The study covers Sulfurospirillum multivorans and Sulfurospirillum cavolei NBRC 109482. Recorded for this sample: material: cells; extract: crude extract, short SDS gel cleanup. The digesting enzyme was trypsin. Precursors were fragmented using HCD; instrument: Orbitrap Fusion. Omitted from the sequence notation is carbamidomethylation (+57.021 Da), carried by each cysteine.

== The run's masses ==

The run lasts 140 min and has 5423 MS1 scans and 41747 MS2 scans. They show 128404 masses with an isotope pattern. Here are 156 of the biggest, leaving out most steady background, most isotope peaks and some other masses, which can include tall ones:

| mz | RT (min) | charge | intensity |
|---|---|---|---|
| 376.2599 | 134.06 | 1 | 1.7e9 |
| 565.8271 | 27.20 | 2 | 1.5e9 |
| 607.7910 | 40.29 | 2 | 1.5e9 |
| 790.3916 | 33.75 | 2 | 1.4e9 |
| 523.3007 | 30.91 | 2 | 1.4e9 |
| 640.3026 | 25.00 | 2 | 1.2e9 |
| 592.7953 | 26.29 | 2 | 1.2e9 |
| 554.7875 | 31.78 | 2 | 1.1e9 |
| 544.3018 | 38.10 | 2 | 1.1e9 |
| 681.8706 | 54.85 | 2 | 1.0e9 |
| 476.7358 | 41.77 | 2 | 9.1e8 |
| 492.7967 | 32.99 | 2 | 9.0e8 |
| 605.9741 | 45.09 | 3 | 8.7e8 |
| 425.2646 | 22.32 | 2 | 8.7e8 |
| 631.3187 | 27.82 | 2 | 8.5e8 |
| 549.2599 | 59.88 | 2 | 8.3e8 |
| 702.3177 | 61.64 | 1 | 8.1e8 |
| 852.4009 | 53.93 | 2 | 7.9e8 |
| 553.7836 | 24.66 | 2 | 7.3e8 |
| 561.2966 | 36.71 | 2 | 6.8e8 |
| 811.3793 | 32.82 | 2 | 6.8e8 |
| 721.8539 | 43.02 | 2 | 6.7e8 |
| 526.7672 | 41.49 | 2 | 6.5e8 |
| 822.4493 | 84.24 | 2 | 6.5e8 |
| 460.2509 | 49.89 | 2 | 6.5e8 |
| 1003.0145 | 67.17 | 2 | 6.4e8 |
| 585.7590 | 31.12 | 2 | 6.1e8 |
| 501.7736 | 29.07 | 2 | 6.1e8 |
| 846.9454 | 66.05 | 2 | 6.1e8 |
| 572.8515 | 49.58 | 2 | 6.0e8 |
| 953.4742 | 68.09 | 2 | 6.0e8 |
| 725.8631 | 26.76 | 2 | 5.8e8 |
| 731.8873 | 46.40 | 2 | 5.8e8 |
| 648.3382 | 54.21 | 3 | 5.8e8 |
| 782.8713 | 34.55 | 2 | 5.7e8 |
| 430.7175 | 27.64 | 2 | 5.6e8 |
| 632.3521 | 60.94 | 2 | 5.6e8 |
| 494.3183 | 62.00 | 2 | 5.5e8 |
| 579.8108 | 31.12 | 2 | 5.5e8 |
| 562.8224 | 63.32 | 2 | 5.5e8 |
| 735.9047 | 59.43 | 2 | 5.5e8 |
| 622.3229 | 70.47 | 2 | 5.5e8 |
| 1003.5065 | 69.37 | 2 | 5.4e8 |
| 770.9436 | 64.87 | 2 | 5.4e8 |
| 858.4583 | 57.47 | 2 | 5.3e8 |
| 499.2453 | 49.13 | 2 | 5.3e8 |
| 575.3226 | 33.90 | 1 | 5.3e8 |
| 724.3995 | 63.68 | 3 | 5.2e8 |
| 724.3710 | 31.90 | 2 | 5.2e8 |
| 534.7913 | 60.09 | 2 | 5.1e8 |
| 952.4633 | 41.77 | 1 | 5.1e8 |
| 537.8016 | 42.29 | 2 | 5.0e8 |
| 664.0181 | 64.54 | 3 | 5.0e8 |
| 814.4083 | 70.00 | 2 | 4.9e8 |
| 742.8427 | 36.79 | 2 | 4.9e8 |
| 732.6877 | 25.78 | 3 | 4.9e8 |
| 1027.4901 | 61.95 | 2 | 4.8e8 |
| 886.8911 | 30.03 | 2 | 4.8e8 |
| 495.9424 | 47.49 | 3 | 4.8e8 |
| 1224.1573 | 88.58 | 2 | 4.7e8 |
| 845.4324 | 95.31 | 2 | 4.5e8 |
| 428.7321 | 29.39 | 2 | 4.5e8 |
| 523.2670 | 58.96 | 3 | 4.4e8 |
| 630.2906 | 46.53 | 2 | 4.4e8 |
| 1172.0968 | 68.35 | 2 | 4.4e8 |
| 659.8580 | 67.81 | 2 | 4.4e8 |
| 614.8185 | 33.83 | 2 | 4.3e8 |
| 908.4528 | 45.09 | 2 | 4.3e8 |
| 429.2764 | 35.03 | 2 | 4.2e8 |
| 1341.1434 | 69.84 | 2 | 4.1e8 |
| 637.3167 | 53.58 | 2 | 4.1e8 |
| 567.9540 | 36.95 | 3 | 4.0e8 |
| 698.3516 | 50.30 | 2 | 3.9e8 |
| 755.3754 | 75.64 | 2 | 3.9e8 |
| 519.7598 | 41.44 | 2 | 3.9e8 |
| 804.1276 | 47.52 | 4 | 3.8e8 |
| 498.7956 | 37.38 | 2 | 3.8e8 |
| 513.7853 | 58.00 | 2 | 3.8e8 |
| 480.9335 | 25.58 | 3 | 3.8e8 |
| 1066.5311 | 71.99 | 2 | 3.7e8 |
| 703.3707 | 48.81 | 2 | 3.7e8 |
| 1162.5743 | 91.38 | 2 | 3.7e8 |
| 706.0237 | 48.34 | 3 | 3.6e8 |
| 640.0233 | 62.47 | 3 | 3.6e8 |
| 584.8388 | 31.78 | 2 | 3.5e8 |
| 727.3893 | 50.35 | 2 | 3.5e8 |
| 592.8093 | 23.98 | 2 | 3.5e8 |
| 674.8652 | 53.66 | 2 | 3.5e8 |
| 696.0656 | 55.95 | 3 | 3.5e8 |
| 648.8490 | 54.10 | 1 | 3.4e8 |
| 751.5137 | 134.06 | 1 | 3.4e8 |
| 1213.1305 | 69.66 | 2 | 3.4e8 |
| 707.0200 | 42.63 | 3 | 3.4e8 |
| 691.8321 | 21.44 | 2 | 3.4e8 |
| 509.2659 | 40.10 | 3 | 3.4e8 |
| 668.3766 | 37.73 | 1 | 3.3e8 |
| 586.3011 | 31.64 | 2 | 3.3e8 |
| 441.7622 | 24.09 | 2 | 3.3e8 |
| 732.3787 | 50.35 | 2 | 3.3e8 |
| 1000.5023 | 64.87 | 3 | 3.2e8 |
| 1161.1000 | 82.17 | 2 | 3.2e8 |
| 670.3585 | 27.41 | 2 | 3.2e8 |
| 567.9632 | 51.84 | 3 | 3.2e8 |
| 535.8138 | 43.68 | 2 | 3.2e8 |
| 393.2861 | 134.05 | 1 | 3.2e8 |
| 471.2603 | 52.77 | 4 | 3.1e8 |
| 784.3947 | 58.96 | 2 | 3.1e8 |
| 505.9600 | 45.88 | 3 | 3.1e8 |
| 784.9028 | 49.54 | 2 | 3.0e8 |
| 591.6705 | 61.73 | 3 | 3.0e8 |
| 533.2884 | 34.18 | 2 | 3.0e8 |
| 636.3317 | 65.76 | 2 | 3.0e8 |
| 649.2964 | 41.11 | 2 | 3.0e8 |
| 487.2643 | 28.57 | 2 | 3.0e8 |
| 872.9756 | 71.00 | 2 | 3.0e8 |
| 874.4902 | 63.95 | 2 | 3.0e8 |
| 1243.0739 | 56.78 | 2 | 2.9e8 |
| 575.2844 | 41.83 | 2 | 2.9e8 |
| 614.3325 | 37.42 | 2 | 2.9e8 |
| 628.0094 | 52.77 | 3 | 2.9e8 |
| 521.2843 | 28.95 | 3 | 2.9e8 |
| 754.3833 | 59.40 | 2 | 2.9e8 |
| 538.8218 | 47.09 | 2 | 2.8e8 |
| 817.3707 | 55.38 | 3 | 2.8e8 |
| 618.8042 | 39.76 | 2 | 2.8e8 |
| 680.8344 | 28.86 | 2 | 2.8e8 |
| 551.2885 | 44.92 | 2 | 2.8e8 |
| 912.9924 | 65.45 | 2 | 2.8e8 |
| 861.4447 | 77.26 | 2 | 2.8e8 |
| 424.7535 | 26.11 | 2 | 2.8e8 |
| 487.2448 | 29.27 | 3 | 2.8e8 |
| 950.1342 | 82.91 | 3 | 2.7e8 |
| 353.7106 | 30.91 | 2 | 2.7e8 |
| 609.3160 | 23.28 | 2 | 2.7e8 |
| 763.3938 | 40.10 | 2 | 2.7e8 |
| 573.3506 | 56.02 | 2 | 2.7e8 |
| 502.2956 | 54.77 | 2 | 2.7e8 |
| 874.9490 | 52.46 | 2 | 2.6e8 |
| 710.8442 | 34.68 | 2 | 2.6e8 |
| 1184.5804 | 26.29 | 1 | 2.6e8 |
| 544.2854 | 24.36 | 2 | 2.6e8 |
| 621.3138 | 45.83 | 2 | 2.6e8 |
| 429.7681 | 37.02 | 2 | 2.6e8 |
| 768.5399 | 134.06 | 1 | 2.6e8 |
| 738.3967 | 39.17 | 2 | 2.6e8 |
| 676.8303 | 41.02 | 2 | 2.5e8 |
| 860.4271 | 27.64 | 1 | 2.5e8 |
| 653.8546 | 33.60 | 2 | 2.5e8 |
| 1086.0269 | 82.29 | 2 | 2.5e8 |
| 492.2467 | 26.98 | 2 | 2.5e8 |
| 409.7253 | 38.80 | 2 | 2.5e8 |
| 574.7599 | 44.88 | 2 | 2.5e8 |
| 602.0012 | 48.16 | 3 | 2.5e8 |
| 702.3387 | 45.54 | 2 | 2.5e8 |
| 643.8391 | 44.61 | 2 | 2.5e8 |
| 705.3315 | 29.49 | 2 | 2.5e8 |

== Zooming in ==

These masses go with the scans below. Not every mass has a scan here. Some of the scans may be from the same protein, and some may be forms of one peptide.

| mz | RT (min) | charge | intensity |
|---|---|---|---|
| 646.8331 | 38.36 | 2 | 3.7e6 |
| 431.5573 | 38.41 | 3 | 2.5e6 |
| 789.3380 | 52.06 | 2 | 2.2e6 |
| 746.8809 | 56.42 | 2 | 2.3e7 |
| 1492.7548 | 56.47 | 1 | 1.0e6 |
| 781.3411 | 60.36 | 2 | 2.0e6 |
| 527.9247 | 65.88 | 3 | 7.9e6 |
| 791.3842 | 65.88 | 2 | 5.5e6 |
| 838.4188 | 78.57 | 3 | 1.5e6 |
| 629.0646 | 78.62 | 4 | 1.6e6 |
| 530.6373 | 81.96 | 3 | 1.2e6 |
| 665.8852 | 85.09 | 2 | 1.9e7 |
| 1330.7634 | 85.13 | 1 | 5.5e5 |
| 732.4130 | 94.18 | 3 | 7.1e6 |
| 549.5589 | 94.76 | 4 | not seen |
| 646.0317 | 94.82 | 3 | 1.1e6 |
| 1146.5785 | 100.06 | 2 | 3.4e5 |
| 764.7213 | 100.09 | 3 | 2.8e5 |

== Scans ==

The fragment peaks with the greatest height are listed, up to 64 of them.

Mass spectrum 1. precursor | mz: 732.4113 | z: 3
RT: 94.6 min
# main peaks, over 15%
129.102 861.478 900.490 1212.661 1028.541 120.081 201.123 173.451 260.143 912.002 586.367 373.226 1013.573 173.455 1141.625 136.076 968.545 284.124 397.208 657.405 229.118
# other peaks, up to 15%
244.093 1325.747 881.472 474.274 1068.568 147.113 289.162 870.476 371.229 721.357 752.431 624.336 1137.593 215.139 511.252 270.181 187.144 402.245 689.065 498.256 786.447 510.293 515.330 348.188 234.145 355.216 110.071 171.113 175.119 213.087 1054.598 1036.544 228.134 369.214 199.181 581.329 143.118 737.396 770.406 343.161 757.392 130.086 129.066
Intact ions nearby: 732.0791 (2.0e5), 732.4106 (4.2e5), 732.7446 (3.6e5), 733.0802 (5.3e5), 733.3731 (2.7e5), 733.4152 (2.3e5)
Ion assignments: imm(F) at 120.081, y1-H2O at 129.102, y1-NH3 at 130.086, imm(Y) at 136.076, y1 at 147.113, int. PD at 213.087, y2 at 234.145, b2 at 260.143, int. PDA at 284.124, y3 at 348.188, b3-H2O at 355.216, int. EKL at 371.229, b3 at 373.226, int. PDAL at 397.208, b4 at 474.274, int. PDALI at 510.293, y4 at 511.252, int. PDALIA at 581.329, y5 at 624.336, y6 at 752.431, b7 at 757.392, b14(2+) at 786.447, y15(2+) at 861.478, b8 at 870.476, y7 at 881.472, y16(2+) at 912.002, y17(2+) at 968.545, y8 at 1028.541, b10 at 1054.598, y9 at 1141.625, y10 at 1212.661, y11 at 1325.747
Peptide call: MKLTPDALIALFEKLYNSK
Est. probability: 99%
Competing matches: nothing close
Source protein: Membrane protein (SMUL_0707, A0AA86AJT3)
Probably mixed in: LTAGLAGADLANIINEAALLGGR (3+, m/z 732.08): y1 at 175.119, b2 at 215.139, y3 at 289.162, y4 at 402.245, y5 at 515.330, y6 at 586.367, y7 at 657.405, b9 at 770.406, y9 at 900.490, y10 at 1013.573, b12 at 1068.568

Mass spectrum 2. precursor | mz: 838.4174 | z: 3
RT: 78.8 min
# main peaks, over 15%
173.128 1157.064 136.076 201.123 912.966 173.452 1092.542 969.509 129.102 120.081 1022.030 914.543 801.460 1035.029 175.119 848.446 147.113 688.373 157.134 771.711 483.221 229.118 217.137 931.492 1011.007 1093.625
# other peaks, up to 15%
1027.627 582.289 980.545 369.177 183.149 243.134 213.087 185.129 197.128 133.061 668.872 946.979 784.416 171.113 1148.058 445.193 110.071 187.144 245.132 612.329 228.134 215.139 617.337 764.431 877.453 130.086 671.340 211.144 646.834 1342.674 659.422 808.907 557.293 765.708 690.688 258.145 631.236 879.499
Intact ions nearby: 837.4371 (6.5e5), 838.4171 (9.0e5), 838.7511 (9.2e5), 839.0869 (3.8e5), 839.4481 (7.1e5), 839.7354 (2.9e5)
Ion assignments: imm(F) at 120.081, imm(Y) at 136.076, int. LA-CO at 157.134, a2 at 173.128, y1 at 175.119, int. LA at 185.129, b2 at 201.123, int. IE-CO at 215.139, int. ML-CO at 217.137, int. IE at 243.134, int. ML at 245.132, b4 at 445.193, y11(2+) at 646.834, y6 at 764.431, y19(3+) at 771.711, y13(2+) at 784.416, y14(2+) at 848.446, y15(2+) at 912.966, y16(2+) at 969.509, y17(2+) at 1035.029, y18(2+) at 1092.542, y19-H2O(2+) at 1148.058, y19(2+) at 1157.064
Peptide call: SIEDMLEQFKADRADYLELAR
Est. probability: 99%
Competing matches: nothing close
Source protein: Membrane protein (SMUL_0707, A0AA86AJT3)

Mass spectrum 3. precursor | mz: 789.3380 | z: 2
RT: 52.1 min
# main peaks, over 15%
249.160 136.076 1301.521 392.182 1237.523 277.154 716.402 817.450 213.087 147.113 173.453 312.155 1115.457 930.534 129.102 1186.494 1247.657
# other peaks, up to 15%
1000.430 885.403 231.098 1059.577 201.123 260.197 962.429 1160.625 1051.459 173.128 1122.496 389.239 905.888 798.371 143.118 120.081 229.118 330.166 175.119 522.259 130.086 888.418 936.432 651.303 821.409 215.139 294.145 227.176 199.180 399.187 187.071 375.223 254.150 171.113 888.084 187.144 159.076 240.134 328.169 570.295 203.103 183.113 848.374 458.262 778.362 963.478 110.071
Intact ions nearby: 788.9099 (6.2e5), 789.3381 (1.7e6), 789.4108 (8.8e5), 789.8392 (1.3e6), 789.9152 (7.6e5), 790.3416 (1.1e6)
Ion assignments: imm(F) at 120.081, y1-H2O at 129.102, y1-NH3 at 130.086, imm(Y) at 136.076, y1 at 147.113, int. DA-CO at 159.076, int. DA at 187.071, int. LD-CO at 201.123, int. LD at 229.118, a2 at 249.160, y2 at 260.197, b2 at 277.154, y3 at 375.223, b3 at 392.182, y4-CH4SO at 458.262, y4 at 522.259, y5 at 651.303, y6 at 798.371, y7-CH4SO at 821.409, y7 at 885.403, y8-CH4SO at 936.432, y8 at 1000.430, y9-CH4SO at 1051.459, y9 at 1115.457, y10-CH4SO at 1122.496, y10 at 1186.494, y11-CH4SO at 1237.523, y11 at 1301.521
Peptide call: YLDADDSFEM[+15.9949]DIK
Est. probability: 99%
Competing matches: nothing close
Source protein: Membrane protein (SMUL_0707, A0AA86AJT3)
Probably mixed in: ETVSTEITPMVIEK (2+, m/z 788.91): b2 at 231.098, b3 at 330.166, y3 at 389.239, y6 at 716.402, y7 at 817.450, y8 at 930.534, y9 at 1059.577, y10 at 1160.625, y11 at 1247.657

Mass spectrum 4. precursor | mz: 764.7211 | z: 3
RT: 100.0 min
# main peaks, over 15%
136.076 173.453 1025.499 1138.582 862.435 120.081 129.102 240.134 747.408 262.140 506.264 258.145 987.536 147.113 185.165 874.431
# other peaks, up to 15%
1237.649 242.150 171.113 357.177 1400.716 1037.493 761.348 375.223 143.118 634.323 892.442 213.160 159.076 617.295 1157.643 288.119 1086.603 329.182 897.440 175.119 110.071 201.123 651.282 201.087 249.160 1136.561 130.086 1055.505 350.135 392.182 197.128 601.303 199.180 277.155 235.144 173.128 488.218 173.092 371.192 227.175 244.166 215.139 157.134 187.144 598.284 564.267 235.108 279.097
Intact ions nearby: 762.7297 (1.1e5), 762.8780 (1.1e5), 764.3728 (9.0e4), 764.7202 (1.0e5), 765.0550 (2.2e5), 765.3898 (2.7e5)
Ion assignments: y1-H2O at 129.102, y1-NH3 at 130.086, imm(Y) at 136.076, int. VA-CO at 143.118, y1 at 147.113, b2 at 159.076, int. VA at 171.113, int. AT at 173.092, int. TV-CO at 173.128, int. VL-CO at 185.165, int. TV at 201.123, int. VL at 213.160, int. AY at 235.108, b3-H2O at 240.134, int. LQ at 242.150, int. YL-CO at 249.160, b3 at 258.145, y2 at 262.140, int. YL at 277.155, int. YD at 279.097, int. ATD at 288.119, b4 at 329.182, int. DAY at 350.135, int. DLQ at 357.177, y3 at 375.223, int. LYD at 392.182, int. DLQM at 488.218, y4 at 506.264, b7-H2O at 598.284, y5-NH3 at 617.295, y5 at 634.323, y6 at 747.408, b8-H2O at 761.348, y7 at 862.435, b9-H2O at 874.431, b9 at 892.442, y8 at 1025.499, b10-H2O at 1037.493, b10 at 1055.505, b11-H2O at 1136.561, y9 at 1138.582, y10 at 1237.649, y11 at 1400.716
Peptide call: GTVATDAYLYVLYDLQMIDK
Est. probability: 99%
Competing matches: nothing close
Source protein: Membrane protein (SMUL_0707, A0AA86AJT3)

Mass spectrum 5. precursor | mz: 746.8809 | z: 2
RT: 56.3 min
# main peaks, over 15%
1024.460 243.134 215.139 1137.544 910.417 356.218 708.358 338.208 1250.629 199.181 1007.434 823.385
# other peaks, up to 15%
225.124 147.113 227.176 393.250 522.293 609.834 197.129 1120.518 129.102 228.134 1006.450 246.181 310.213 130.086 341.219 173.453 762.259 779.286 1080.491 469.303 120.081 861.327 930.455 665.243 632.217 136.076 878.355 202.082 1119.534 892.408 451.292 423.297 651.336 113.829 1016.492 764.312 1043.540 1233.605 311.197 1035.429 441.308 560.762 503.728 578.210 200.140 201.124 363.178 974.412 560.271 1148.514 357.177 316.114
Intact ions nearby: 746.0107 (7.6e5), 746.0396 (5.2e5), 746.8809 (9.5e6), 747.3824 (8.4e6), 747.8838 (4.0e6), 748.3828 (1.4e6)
Ion assignments: imm(F) at 120.081, y1-H2O at 129.102, y1-NH3 at 130.086, y1 at 147.113, int. LL-CO at 199.181, int. LN-CO at 200.140, int. NS at 202.082, a2 at 215.139, b2-H2O at 225.124, int. LL at 227.176, int. LN at 228.134, b2 at 243.134, y2 at 246.181, int. GEE at 316.114, b3-H2O at 338.208, int. LLN at 341.219, b3 at 356.218, y3 at 393.250, a4 at 441.308, b4-H2O at 451.292, b4 at 469.303, y9-H2O(2+) at 503.728, y4 at 522.293, y10-H2O(2+) at 560.271, y10-NH3(2+) at 560.762, y5 at 651.336, y6 at 708.358, y7 at 823.385, y8-H2O at 892.408, y8 at 910.417, y9-H2O at 1006.450, y9-NH3 at 1007.434, y9 at 1024.460, y10-H2O at 1119.534, y10-NH3 at 1120.518, y10 at 1137.544, y11-NH3 at 1233.605, y11 at 1250.629
Peptide call: ELLLNSDGEEFVK
Est. probability: 99%
Competing matches: nothing close
Source protein: Membrane protein (SMUL_0707, A0AA86AJT3)

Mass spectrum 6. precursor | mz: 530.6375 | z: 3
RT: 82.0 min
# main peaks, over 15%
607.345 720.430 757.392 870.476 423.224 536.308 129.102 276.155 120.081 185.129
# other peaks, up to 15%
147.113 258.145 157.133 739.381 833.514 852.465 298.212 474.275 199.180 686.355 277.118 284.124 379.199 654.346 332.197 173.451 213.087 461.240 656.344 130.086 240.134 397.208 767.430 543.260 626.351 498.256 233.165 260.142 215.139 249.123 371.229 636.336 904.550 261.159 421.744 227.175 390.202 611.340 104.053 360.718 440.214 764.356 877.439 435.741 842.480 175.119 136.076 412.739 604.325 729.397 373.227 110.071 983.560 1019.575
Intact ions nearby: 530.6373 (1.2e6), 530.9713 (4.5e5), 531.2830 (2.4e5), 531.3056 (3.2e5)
Against scan 1, the neutral mass is about 605.32 Da lighter. Shared peaks include that scan's b2, b3, b4, b7, b8 and y1. Moved by the same mass: scan 1's y7 to 276.155 (y2 here), y8 to 423.224 (y3 here), y9 to 536.308 (y4 here), y10 to 607.345 (y5 here), y11 to 720.430 (y6 here).
Ion assignments: imm(M) at 104.053, imm(F) at 120.081, y1-H2O at 129.102, y1-NH3 at 130.086, y1 at 147.113, int. AL-CO at 157.133, int. AL at 185.129, int. LI-CO at 199.180, int. PD at 213.087, int. LT at 215.139, int. LI at 227.175, int. LF-CO at 233.165, int. FE-CO at 249.123, y2-H2O at 258.145, b2 at 260.142, int. LF at 261.159, y2 at 276.155, int. FE at 277.118, int. PDA at 284.124, int. ALI at 298.212, int. ALF at 332.197, y6(2+) at 360.718, b3 at 373.227, b7(2+) at 379.199, int. LFE at 390.202, int. PDAL at 397.208, y3 at 423.224, b8(2+) at 435.741, int. ALFE at 461.240, b4 at 474.275, y4 at 536.308, y5 at 607.345, b6 at 686.355, y6 at 720.430, a7 at 729.397, b7-H2O at 739.381, b7 at 757.392, y7 at 833.514, a8 at 842.480, b8-H2O at 852.465, b8 at 870.476, y8 at 904.550, b9 at 983.560, y9 at 1019.575
Peptide call: MKLTPDALIALFEK
Est. probability: 99%
Competing matches: nothing close
Source protein: Membrane protein (SMUL_0707, A0AA86AJT3)

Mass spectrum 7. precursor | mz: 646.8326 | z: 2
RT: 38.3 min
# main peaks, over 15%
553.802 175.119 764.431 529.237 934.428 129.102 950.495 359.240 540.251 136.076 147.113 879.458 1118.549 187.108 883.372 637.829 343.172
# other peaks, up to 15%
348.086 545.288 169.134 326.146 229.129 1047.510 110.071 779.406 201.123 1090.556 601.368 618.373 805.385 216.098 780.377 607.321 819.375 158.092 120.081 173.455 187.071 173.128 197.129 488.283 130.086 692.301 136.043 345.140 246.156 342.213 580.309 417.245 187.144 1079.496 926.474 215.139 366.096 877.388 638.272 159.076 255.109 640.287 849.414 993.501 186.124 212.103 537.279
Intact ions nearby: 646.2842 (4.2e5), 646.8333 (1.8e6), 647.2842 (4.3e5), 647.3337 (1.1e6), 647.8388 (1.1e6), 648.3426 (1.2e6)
Ion assignments: imm(Y) at 136.076, y1-NH3 at 158.092, a2 at 159.076, y1 at 175.119, b2 at 187.071, y2-NH3 at 229.129, y2 at 246.156, b3-NH3 at 326.146, y3-NH3 at 342.213, b3 at 343.172, y3 at 359.240, y4 at 488.283, b5 at 529.237, y9-NH3(2+) at 545.288, y9(2+) at 553.802, y5 at 601.368, precursor-H2O(2+) at 637.829, b6 at 692.301, y6 at 764.431, b7 at 805.385, y7 at 879.458, b8 at 934.428, y8 at 950.495, b9 at 1047.510, a10 at 1090.556, b10 at 1118.549
Peptide call: ADRADYLELAR
Est. probability: 99%
Competing matches: nothing close
Source protein: Membrane protein (SMUL_0707, A0AA86AJT3)

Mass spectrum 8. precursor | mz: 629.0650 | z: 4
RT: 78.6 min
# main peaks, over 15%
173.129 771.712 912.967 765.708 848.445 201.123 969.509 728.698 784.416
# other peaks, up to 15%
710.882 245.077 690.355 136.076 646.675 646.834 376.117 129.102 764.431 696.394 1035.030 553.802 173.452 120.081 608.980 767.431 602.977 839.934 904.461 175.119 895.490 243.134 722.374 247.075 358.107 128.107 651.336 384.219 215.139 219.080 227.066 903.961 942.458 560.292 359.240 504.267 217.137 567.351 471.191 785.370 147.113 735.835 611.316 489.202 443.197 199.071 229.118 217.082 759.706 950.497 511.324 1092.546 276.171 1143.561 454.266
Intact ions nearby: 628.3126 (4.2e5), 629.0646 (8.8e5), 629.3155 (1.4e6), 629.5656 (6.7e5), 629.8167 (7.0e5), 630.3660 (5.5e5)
Same neutral mass as scan 2, in a different charge state and at about the same time. Shared peaks include that scan's y11(2+), y13(2+), y14(2+), y15(2+), y16(2+), y17(2+), y18(2+) and y19(3+).
Ion assignments: imm(F) at 120.081, imm(Y) at 136.076, a2 at 173.129, y1 at 175.119, b2 at 201.123, int. IE-CO at 215.139, int. ED-CO at 217.082, int. DM-CO at 219.080, int. ED-H2O at 227.066, int. IE at 243.134, int. ED at 245.077, int. DM at 247.075, int. FK at 276.171, int. EDM-H2O at 358.107, y3 at 359.240, int. EDM at 376.117, int. IEDM at 489.202, y9(2+) at 553.802, y15(3+) at 608.980, y10(2+) at 611.316, y16(3+) at 646.675, y11(2+) at 646.834, y17(3+) at 690.355, y12(2+) at 710.882, y18(3+) at 728.698, y6 at 764.431, y19(3+) at 771.712, y13(2+) at 784.416, y14-NH3(2+) at 839.934, y14(2+) at 848.445, y15-H2O(2+) at 903.961, y15-NH3(2+) at 904.461, y15(2+) at 912.967, y8 at 950.497, y16(2+) at 969.509, y17(2+) at 1035.030, y18(2+) at 1092.546
Peptide call: SIEDMLEQFKADRADYLELAR
Est. probability: 99%
Competing matches: nothing close
Source protein: Membrane protein (SMUL_0707, A0AA86AJT3)

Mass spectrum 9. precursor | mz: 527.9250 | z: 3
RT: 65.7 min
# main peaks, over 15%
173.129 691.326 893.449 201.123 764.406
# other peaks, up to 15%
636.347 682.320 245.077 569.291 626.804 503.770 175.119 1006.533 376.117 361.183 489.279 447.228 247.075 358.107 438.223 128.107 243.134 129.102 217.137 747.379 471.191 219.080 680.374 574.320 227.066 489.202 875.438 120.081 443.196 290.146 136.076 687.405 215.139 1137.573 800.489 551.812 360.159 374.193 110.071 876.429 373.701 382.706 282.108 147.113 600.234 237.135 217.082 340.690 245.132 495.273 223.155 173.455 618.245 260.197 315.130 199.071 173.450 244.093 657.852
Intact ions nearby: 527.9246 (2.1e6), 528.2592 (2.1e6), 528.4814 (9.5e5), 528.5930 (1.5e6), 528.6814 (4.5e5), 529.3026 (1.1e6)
Relative to scan 2, this peptide measures about 931.48 Da lighter. The peaks in common include scan 2's b2 and y1. Shifted by that mass, divided by the ion's charge: that scan's y14(2+) to 382.706 (y6(2+) here), y15(2+) to 447.228 (y7(2+) here), y16(2+) to 503.770 (y8(2+) here), y17(2+) to 569.291 (y9(2+) here), y18(2+) to 626.804 (y10(2+) here).
Ion assignments: imm(F) at 120.081, a2 at 173.129, y1 at 175.119, b2 at 201.123, int. IE-CO at 215.139, int. ED-CO at 217.082, int. ML-CO at 217.137, int. DM-CO at 219.080, int. ED-H2O at 227.066, int. IE at 243.134, int. ED at 245.077, int. ML at 245.132, int. DM at 247.075, y2 at 290.146, int. EDM-H2O at 358.107, int. DML at 360.159, y3 at 361.183, y6-H2O(2+) at 373.701, y6-NH3(2+) at 374.193, int. EDM at 376.117, y6(2+) at 382.706, y7-H2O(2+) at 438.223, y7(2+) at 447.228, int. IEDM at 489.202, y4 at 489.279, y8(2+) at 503.770, y9(2+) at 569.291, y10(2+) at 626.804, y5 at 636.347, y11-H2O(2+) at 682.320, y11(2+) at 691.326, y6-NH3 at 747.379, y6 at 764.406, y7-H2O at 875.438, y7-NH3 at 876.429, y7 at 893.449, y8 at 1006.533, y9 at 1137.573
Peptide call: SIEDMLEQFKADR
Est. probability: 99%
Competing matches: nothing close
Source protein: Membrane protein (SMUL_0707, A0AA86AJT3)

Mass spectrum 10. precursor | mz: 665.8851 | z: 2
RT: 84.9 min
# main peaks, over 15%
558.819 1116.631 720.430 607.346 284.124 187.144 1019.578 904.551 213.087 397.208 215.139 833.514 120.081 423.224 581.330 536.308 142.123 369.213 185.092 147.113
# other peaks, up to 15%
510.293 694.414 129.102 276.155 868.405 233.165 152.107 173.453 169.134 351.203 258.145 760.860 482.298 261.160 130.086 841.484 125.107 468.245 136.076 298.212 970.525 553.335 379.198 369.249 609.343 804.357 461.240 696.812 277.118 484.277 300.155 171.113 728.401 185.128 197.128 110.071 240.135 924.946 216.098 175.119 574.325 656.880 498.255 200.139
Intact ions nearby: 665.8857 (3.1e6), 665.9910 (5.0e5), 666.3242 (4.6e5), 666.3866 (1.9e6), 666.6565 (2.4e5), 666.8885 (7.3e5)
Against scan 6, the neutral mass is about 259.14 Da lighter. Shared peaks include scan 6's y2, y3, y4, y5, y6, y7, y8 and y9. Moved by the same mass: that scan's b4 to 215.139 (b2 here), b7 to 498.255 (b5 here).
Ion assignments: imm(F) at 120.081, y1-H2O at 129.102, y1-NH3 at 130.086, y1 at 147.113, int. PD-CO at 185.092, int. AL at 185.128, a2 at 187.144, b2-H2O at 197.128, int. PD at 213.087, b2 at 215.139, int. LF-CO at 233.165, y2-H2O at 258.145, int. LF at 261.160, y2 at 276.155, int. FE at 277.118, int. PDA at 284.124, int. ALI at 298.212, int. DAL at 300.155, int. ALIA at 369.249, int. PDAL at 397.208, y3 at 423.224, int. ALFE at 461.240, b5 at 498.255, y9(2+) at 510.293, y4 at 536.308, y10(2+) at 558.819, int. PDALIA at 581.330, y5 at 607.346, y11(2+) at 609.343, precursor-H2O(2+) at 656.880, y6 at 720.430, y7 at 833.514, y8 at 904.551, y9 at 1019.578, y10 at 1116.631
Peptide call: LTPDALIALFEK
Est. probability: 99%
Competing matches: nothing close
Source protein: Membrane protein (SMUL_0707, A0AA86AJT3)

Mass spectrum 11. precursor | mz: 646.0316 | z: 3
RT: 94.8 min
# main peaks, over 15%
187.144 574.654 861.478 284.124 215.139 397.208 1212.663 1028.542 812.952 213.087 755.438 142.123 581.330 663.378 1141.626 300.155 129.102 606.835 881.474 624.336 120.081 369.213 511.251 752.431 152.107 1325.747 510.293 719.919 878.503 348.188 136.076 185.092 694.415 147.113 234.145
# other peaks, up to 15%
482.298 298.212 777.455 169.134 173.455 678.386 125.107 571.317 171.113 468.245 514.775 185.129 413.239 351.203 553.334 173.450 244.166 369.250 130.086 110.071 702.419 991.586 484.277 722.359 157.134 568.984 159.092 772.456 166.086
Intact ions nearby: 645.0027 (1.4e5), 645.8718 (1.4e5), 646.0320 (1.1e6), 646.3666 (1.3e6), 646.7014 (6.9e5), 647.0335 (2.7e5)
Relative to scan 1, the neutral mass is about 259.14 Da lighter. Shared peaks include that scan's y5, y6, y7, y8, y9, y10, y11 and y15(2+). Shifted by that mass: scan 1's b4 to 215.139 (b2 here).
Ion assignments: imm(F) at 120.081, y1-H2O at 129.102, y1-NH3 at 130.086, imm(Y) at 136.076, y1 at 147.113, int. AL-CO at 157.134, y3-NH3(2+) at 166.086, int. PD-CO at 185.092, int. AL at 185.129, a2 at 187.144, int. PD at 213.087, b2 at 215.139, y2 at 234.145, int. PDA at 284.124, int. ALI at 298.212, int. DAL at 300.155, y3 at 348.188, int. ALIA at 369.250, int. PDAL at 397.208, int. DALI at 413.239, int. PDALI at 510.293, y4 at 511.251, y8(2+) at 514.775, y9(2+) at 571.317, y15(3+) at 574.654, int. PDALIA at 581.330, y10(2+) at 606.835, y5 at 624.336, y11(2+) at 663.378, y12(2+) at 719.919, y6 at 752.431, y13(2+) at 755.438, b8-H2O at 777.455, y14(2+) at 812.952, y15(2+) at 861.478, y7 at 881.474, y8 at 1028.542, y9 at 1141.626, y10 at 1212.663, y11 at 1325.747
Peptide call: LTPDALIALFEKLYNSK
Est. probability: 99%
Competing matches: nothing close
Source protein: Membrane protein (SMUL_0707, A0AA86AJT3)

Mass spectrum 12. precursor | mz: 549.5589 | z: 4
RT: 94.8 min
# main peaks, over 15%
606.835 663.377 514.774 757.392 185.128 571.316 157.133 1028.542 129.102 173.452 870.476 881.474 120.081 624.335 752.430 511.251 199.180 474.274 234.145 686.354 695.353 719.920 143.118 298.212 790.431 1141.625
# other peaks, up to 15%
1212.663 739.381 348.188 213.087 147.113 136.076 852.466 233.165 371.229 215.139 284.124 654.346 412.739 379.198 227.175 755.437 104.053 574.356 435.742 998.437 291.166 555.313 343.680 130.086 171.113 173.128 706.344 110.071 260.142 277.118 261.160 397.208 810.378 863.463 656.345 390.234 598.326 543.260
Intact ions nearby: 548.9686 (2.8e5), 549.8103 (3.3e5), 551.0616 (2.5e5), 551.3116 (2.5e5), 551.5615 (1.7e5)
Same neutral mass as scan 1, in a different charge state and at about the same time. Recurring here: that scan's y3, y4, y5, y6, y7, y8, y9 and y10.
Ion assignments: imm(M) at 104.053, imm(F) at 120.081, y1-H2O at 129.102, y1-NH3 at 130.086, imm(Y) at 136.076, y1 at 147.113, int. AL-CO at 157.133, int. AL at 185.128, int. LI-CO at 199.180, int. PD at 213.087, int. LT at 215.139, int. LI at 227.175, int. LF-CO at 233.165, y2 at 234.145, b2 at 260.142, int. LF at 261.160, int. FE at 277.118, int. PDA at 284.124, int. ALI at 298.212, b6(2+) at 343.680, y3 at 348.188, int. EKL at 371.229, b7(2+) at 379.198, int. PDAL at 397.208, b8(2+) at 435.742, b4 at 474.274, y4 at 511.251, y8(2+) at 514.774, y10-NH3(2+) at 598.326, y10(2+) at 606.835, y5 at 624.335, y11(2+) at 663.377, b6 at 686.354, y12(2+) at 719.920, b7-H2O at 739.381, y6 at 752.430, y13(2+) at 755.437, b7 at 757.392, b8-H2O at 852.466, y7-H2O at 863.463, b8 at 870.476, y7 at 881.474, y8 at 1028.542, y9 at 1141.625, y10 at 1212.663
Peptide call: MKLTPDALIALFEKLYNSK
Est. probability: 99%
Competing matches: nothing close
Source protein: Membrane protein (SMUL_0707, A0AA86AJT3)

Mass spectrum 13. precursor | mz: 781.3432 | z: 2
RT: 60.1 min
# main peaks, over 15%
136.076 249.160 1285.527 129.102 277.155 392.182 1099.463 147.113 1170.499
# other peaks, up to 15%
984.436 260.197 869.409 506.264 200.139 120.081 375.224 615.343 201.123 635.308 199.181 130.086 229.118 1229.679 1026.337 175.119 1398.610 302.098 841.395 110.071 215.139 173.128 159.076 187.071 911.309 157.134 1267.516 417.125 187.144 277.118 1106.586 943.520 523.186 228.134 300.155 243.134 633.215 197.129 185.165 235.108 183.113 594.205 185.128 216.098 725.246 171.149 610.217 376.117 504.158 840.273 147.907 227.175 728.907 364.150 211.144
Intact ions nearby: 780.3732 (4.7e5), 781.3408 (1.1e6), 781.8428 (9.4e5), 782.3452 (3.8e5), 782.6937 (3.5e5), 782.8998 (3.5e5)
Against scan 3, the neutral mass is about 15.99 Da lighter. Recurring here: scan 3's b2, b3, y1, y2 and y3. Shifted by that mass: that scan's y4 to 506.264, y5 to 635.308, y7 to 869.409, y8 to 984.436, y9 to 1099.463.
Ion assignments: imm(F) at 120.081, y1-H2O at 129.102, y1-NH3 at 130.086, imm(Y) at 136.076, y1 at 147.113, int. DA-CO at 159.076, int. DA at 187.071, int. LD-CO at 201.123, int. LD at 229.118, int. SF at 235.108, a2 at 249.160, y2 at 260.197, int. FE at 277.118, b2 at 277.155, int. LDA at 300.155, int. DAD at 302.098, int. SFE at 364.150, y3 at 375.224, int. EMD at 376.117, b3 at 392.182, int. DADD at 417.125, y4 at 506.264, int. FEMD at 523.186, y5 at 635.308, y7 at 869.409, y8 at 984.436, y9 at 1099.463, y10 at 1170.499, y11-H2O at 1267.516, y11 at 1285.527, y12 at 1398.610
Peptide call: YLDADDSFEMDIK
Est. probability: 99%
Competing matches: nothing close
Source protein: Membrane protein (SMUL_0707, A0AA86AJT3)

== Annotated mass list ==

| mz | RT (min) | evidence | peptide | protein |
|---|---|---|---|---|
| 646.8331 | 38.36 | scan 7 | ADRADYLELAR | Membrane protein (A0AA86AJT3) |
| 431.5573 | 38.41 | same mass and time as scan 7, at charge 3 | ADRADYLELAR | Membrane protein (A0AA86AJT3) |
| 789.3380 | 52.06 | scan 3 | YLDADDSFEM[+15.9949]DIK | Membrane protein (A0AA86AJT3) |
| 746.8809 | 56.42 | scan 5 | ELLLNSDGEEFVK | Membrane protein (A0AA86AJT3) |
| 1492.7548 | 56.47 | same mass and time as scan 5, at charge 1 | ELLLNSDGEEFVK | Membrane protein (A0AA86AJT3) |
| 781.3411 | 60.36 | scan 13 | YLDADDSFEMDIK | Membrane protein (A0AA86AJT3) |
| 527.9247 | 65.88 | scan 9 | SIEDMLEQFKADR | Membrane protein (A0AA86AJT3) |
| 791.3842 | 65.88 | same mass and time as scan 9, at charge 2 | SIEDMLEQFKADR | Membrane protein (A0AA86AJT3) |
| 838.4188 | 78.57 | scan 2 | SIEDMLEQFKADRADYLELAR | Membrane protein (A0AA86AJT3) |
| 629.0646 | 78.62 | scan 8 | SIEDMLEQFKADRADYLELAR | Membrane protein (A0AA86AJT3) |
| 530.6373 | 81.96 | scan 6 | MKLTPDALIALFEK | Membrane protein (A0AA86AJT3) |
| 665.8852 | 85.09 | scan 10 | LTPDALIALFEK | Membrane protein (A0AA86AJT3) |
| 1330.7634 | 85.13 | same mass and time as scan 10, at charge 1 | LTPDALIALFEK | Membrane protein (A0AA86AJT3) |
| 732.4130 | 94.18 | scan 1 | MKLTPDALIALFEKLYNSK | Membrane protein (A0AA86AJT3) |
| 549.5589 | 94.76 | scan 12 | MKLTPDALIALFEKLYNSK | Membrane protein (A0AA86AJT3) |
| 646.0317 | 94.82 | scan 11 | LTPDALIALFEKLYNSK | Membrane protein (A0AA86AJT3) |
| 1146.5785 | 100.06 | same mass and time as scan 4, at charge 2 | GTVATDAYLYVLYDLQMIDK | Membrane protein (A0AA86AJT3) |
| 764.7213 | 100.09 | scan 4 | GTVATDAYLYVLYDLQMIDK | Membrane protein (A0AA86AJT3) |

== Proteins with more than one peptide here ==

- Scans 1, 2, 3, 4, 5, 6, 7, 8, 9, 10, 11, 12 and 13: 10 peptides of Membrane protein (SMUL_0707, A0AA86AJT3). These scans cover residues 224-257, 261-299 and 302-314 of its 336 residues.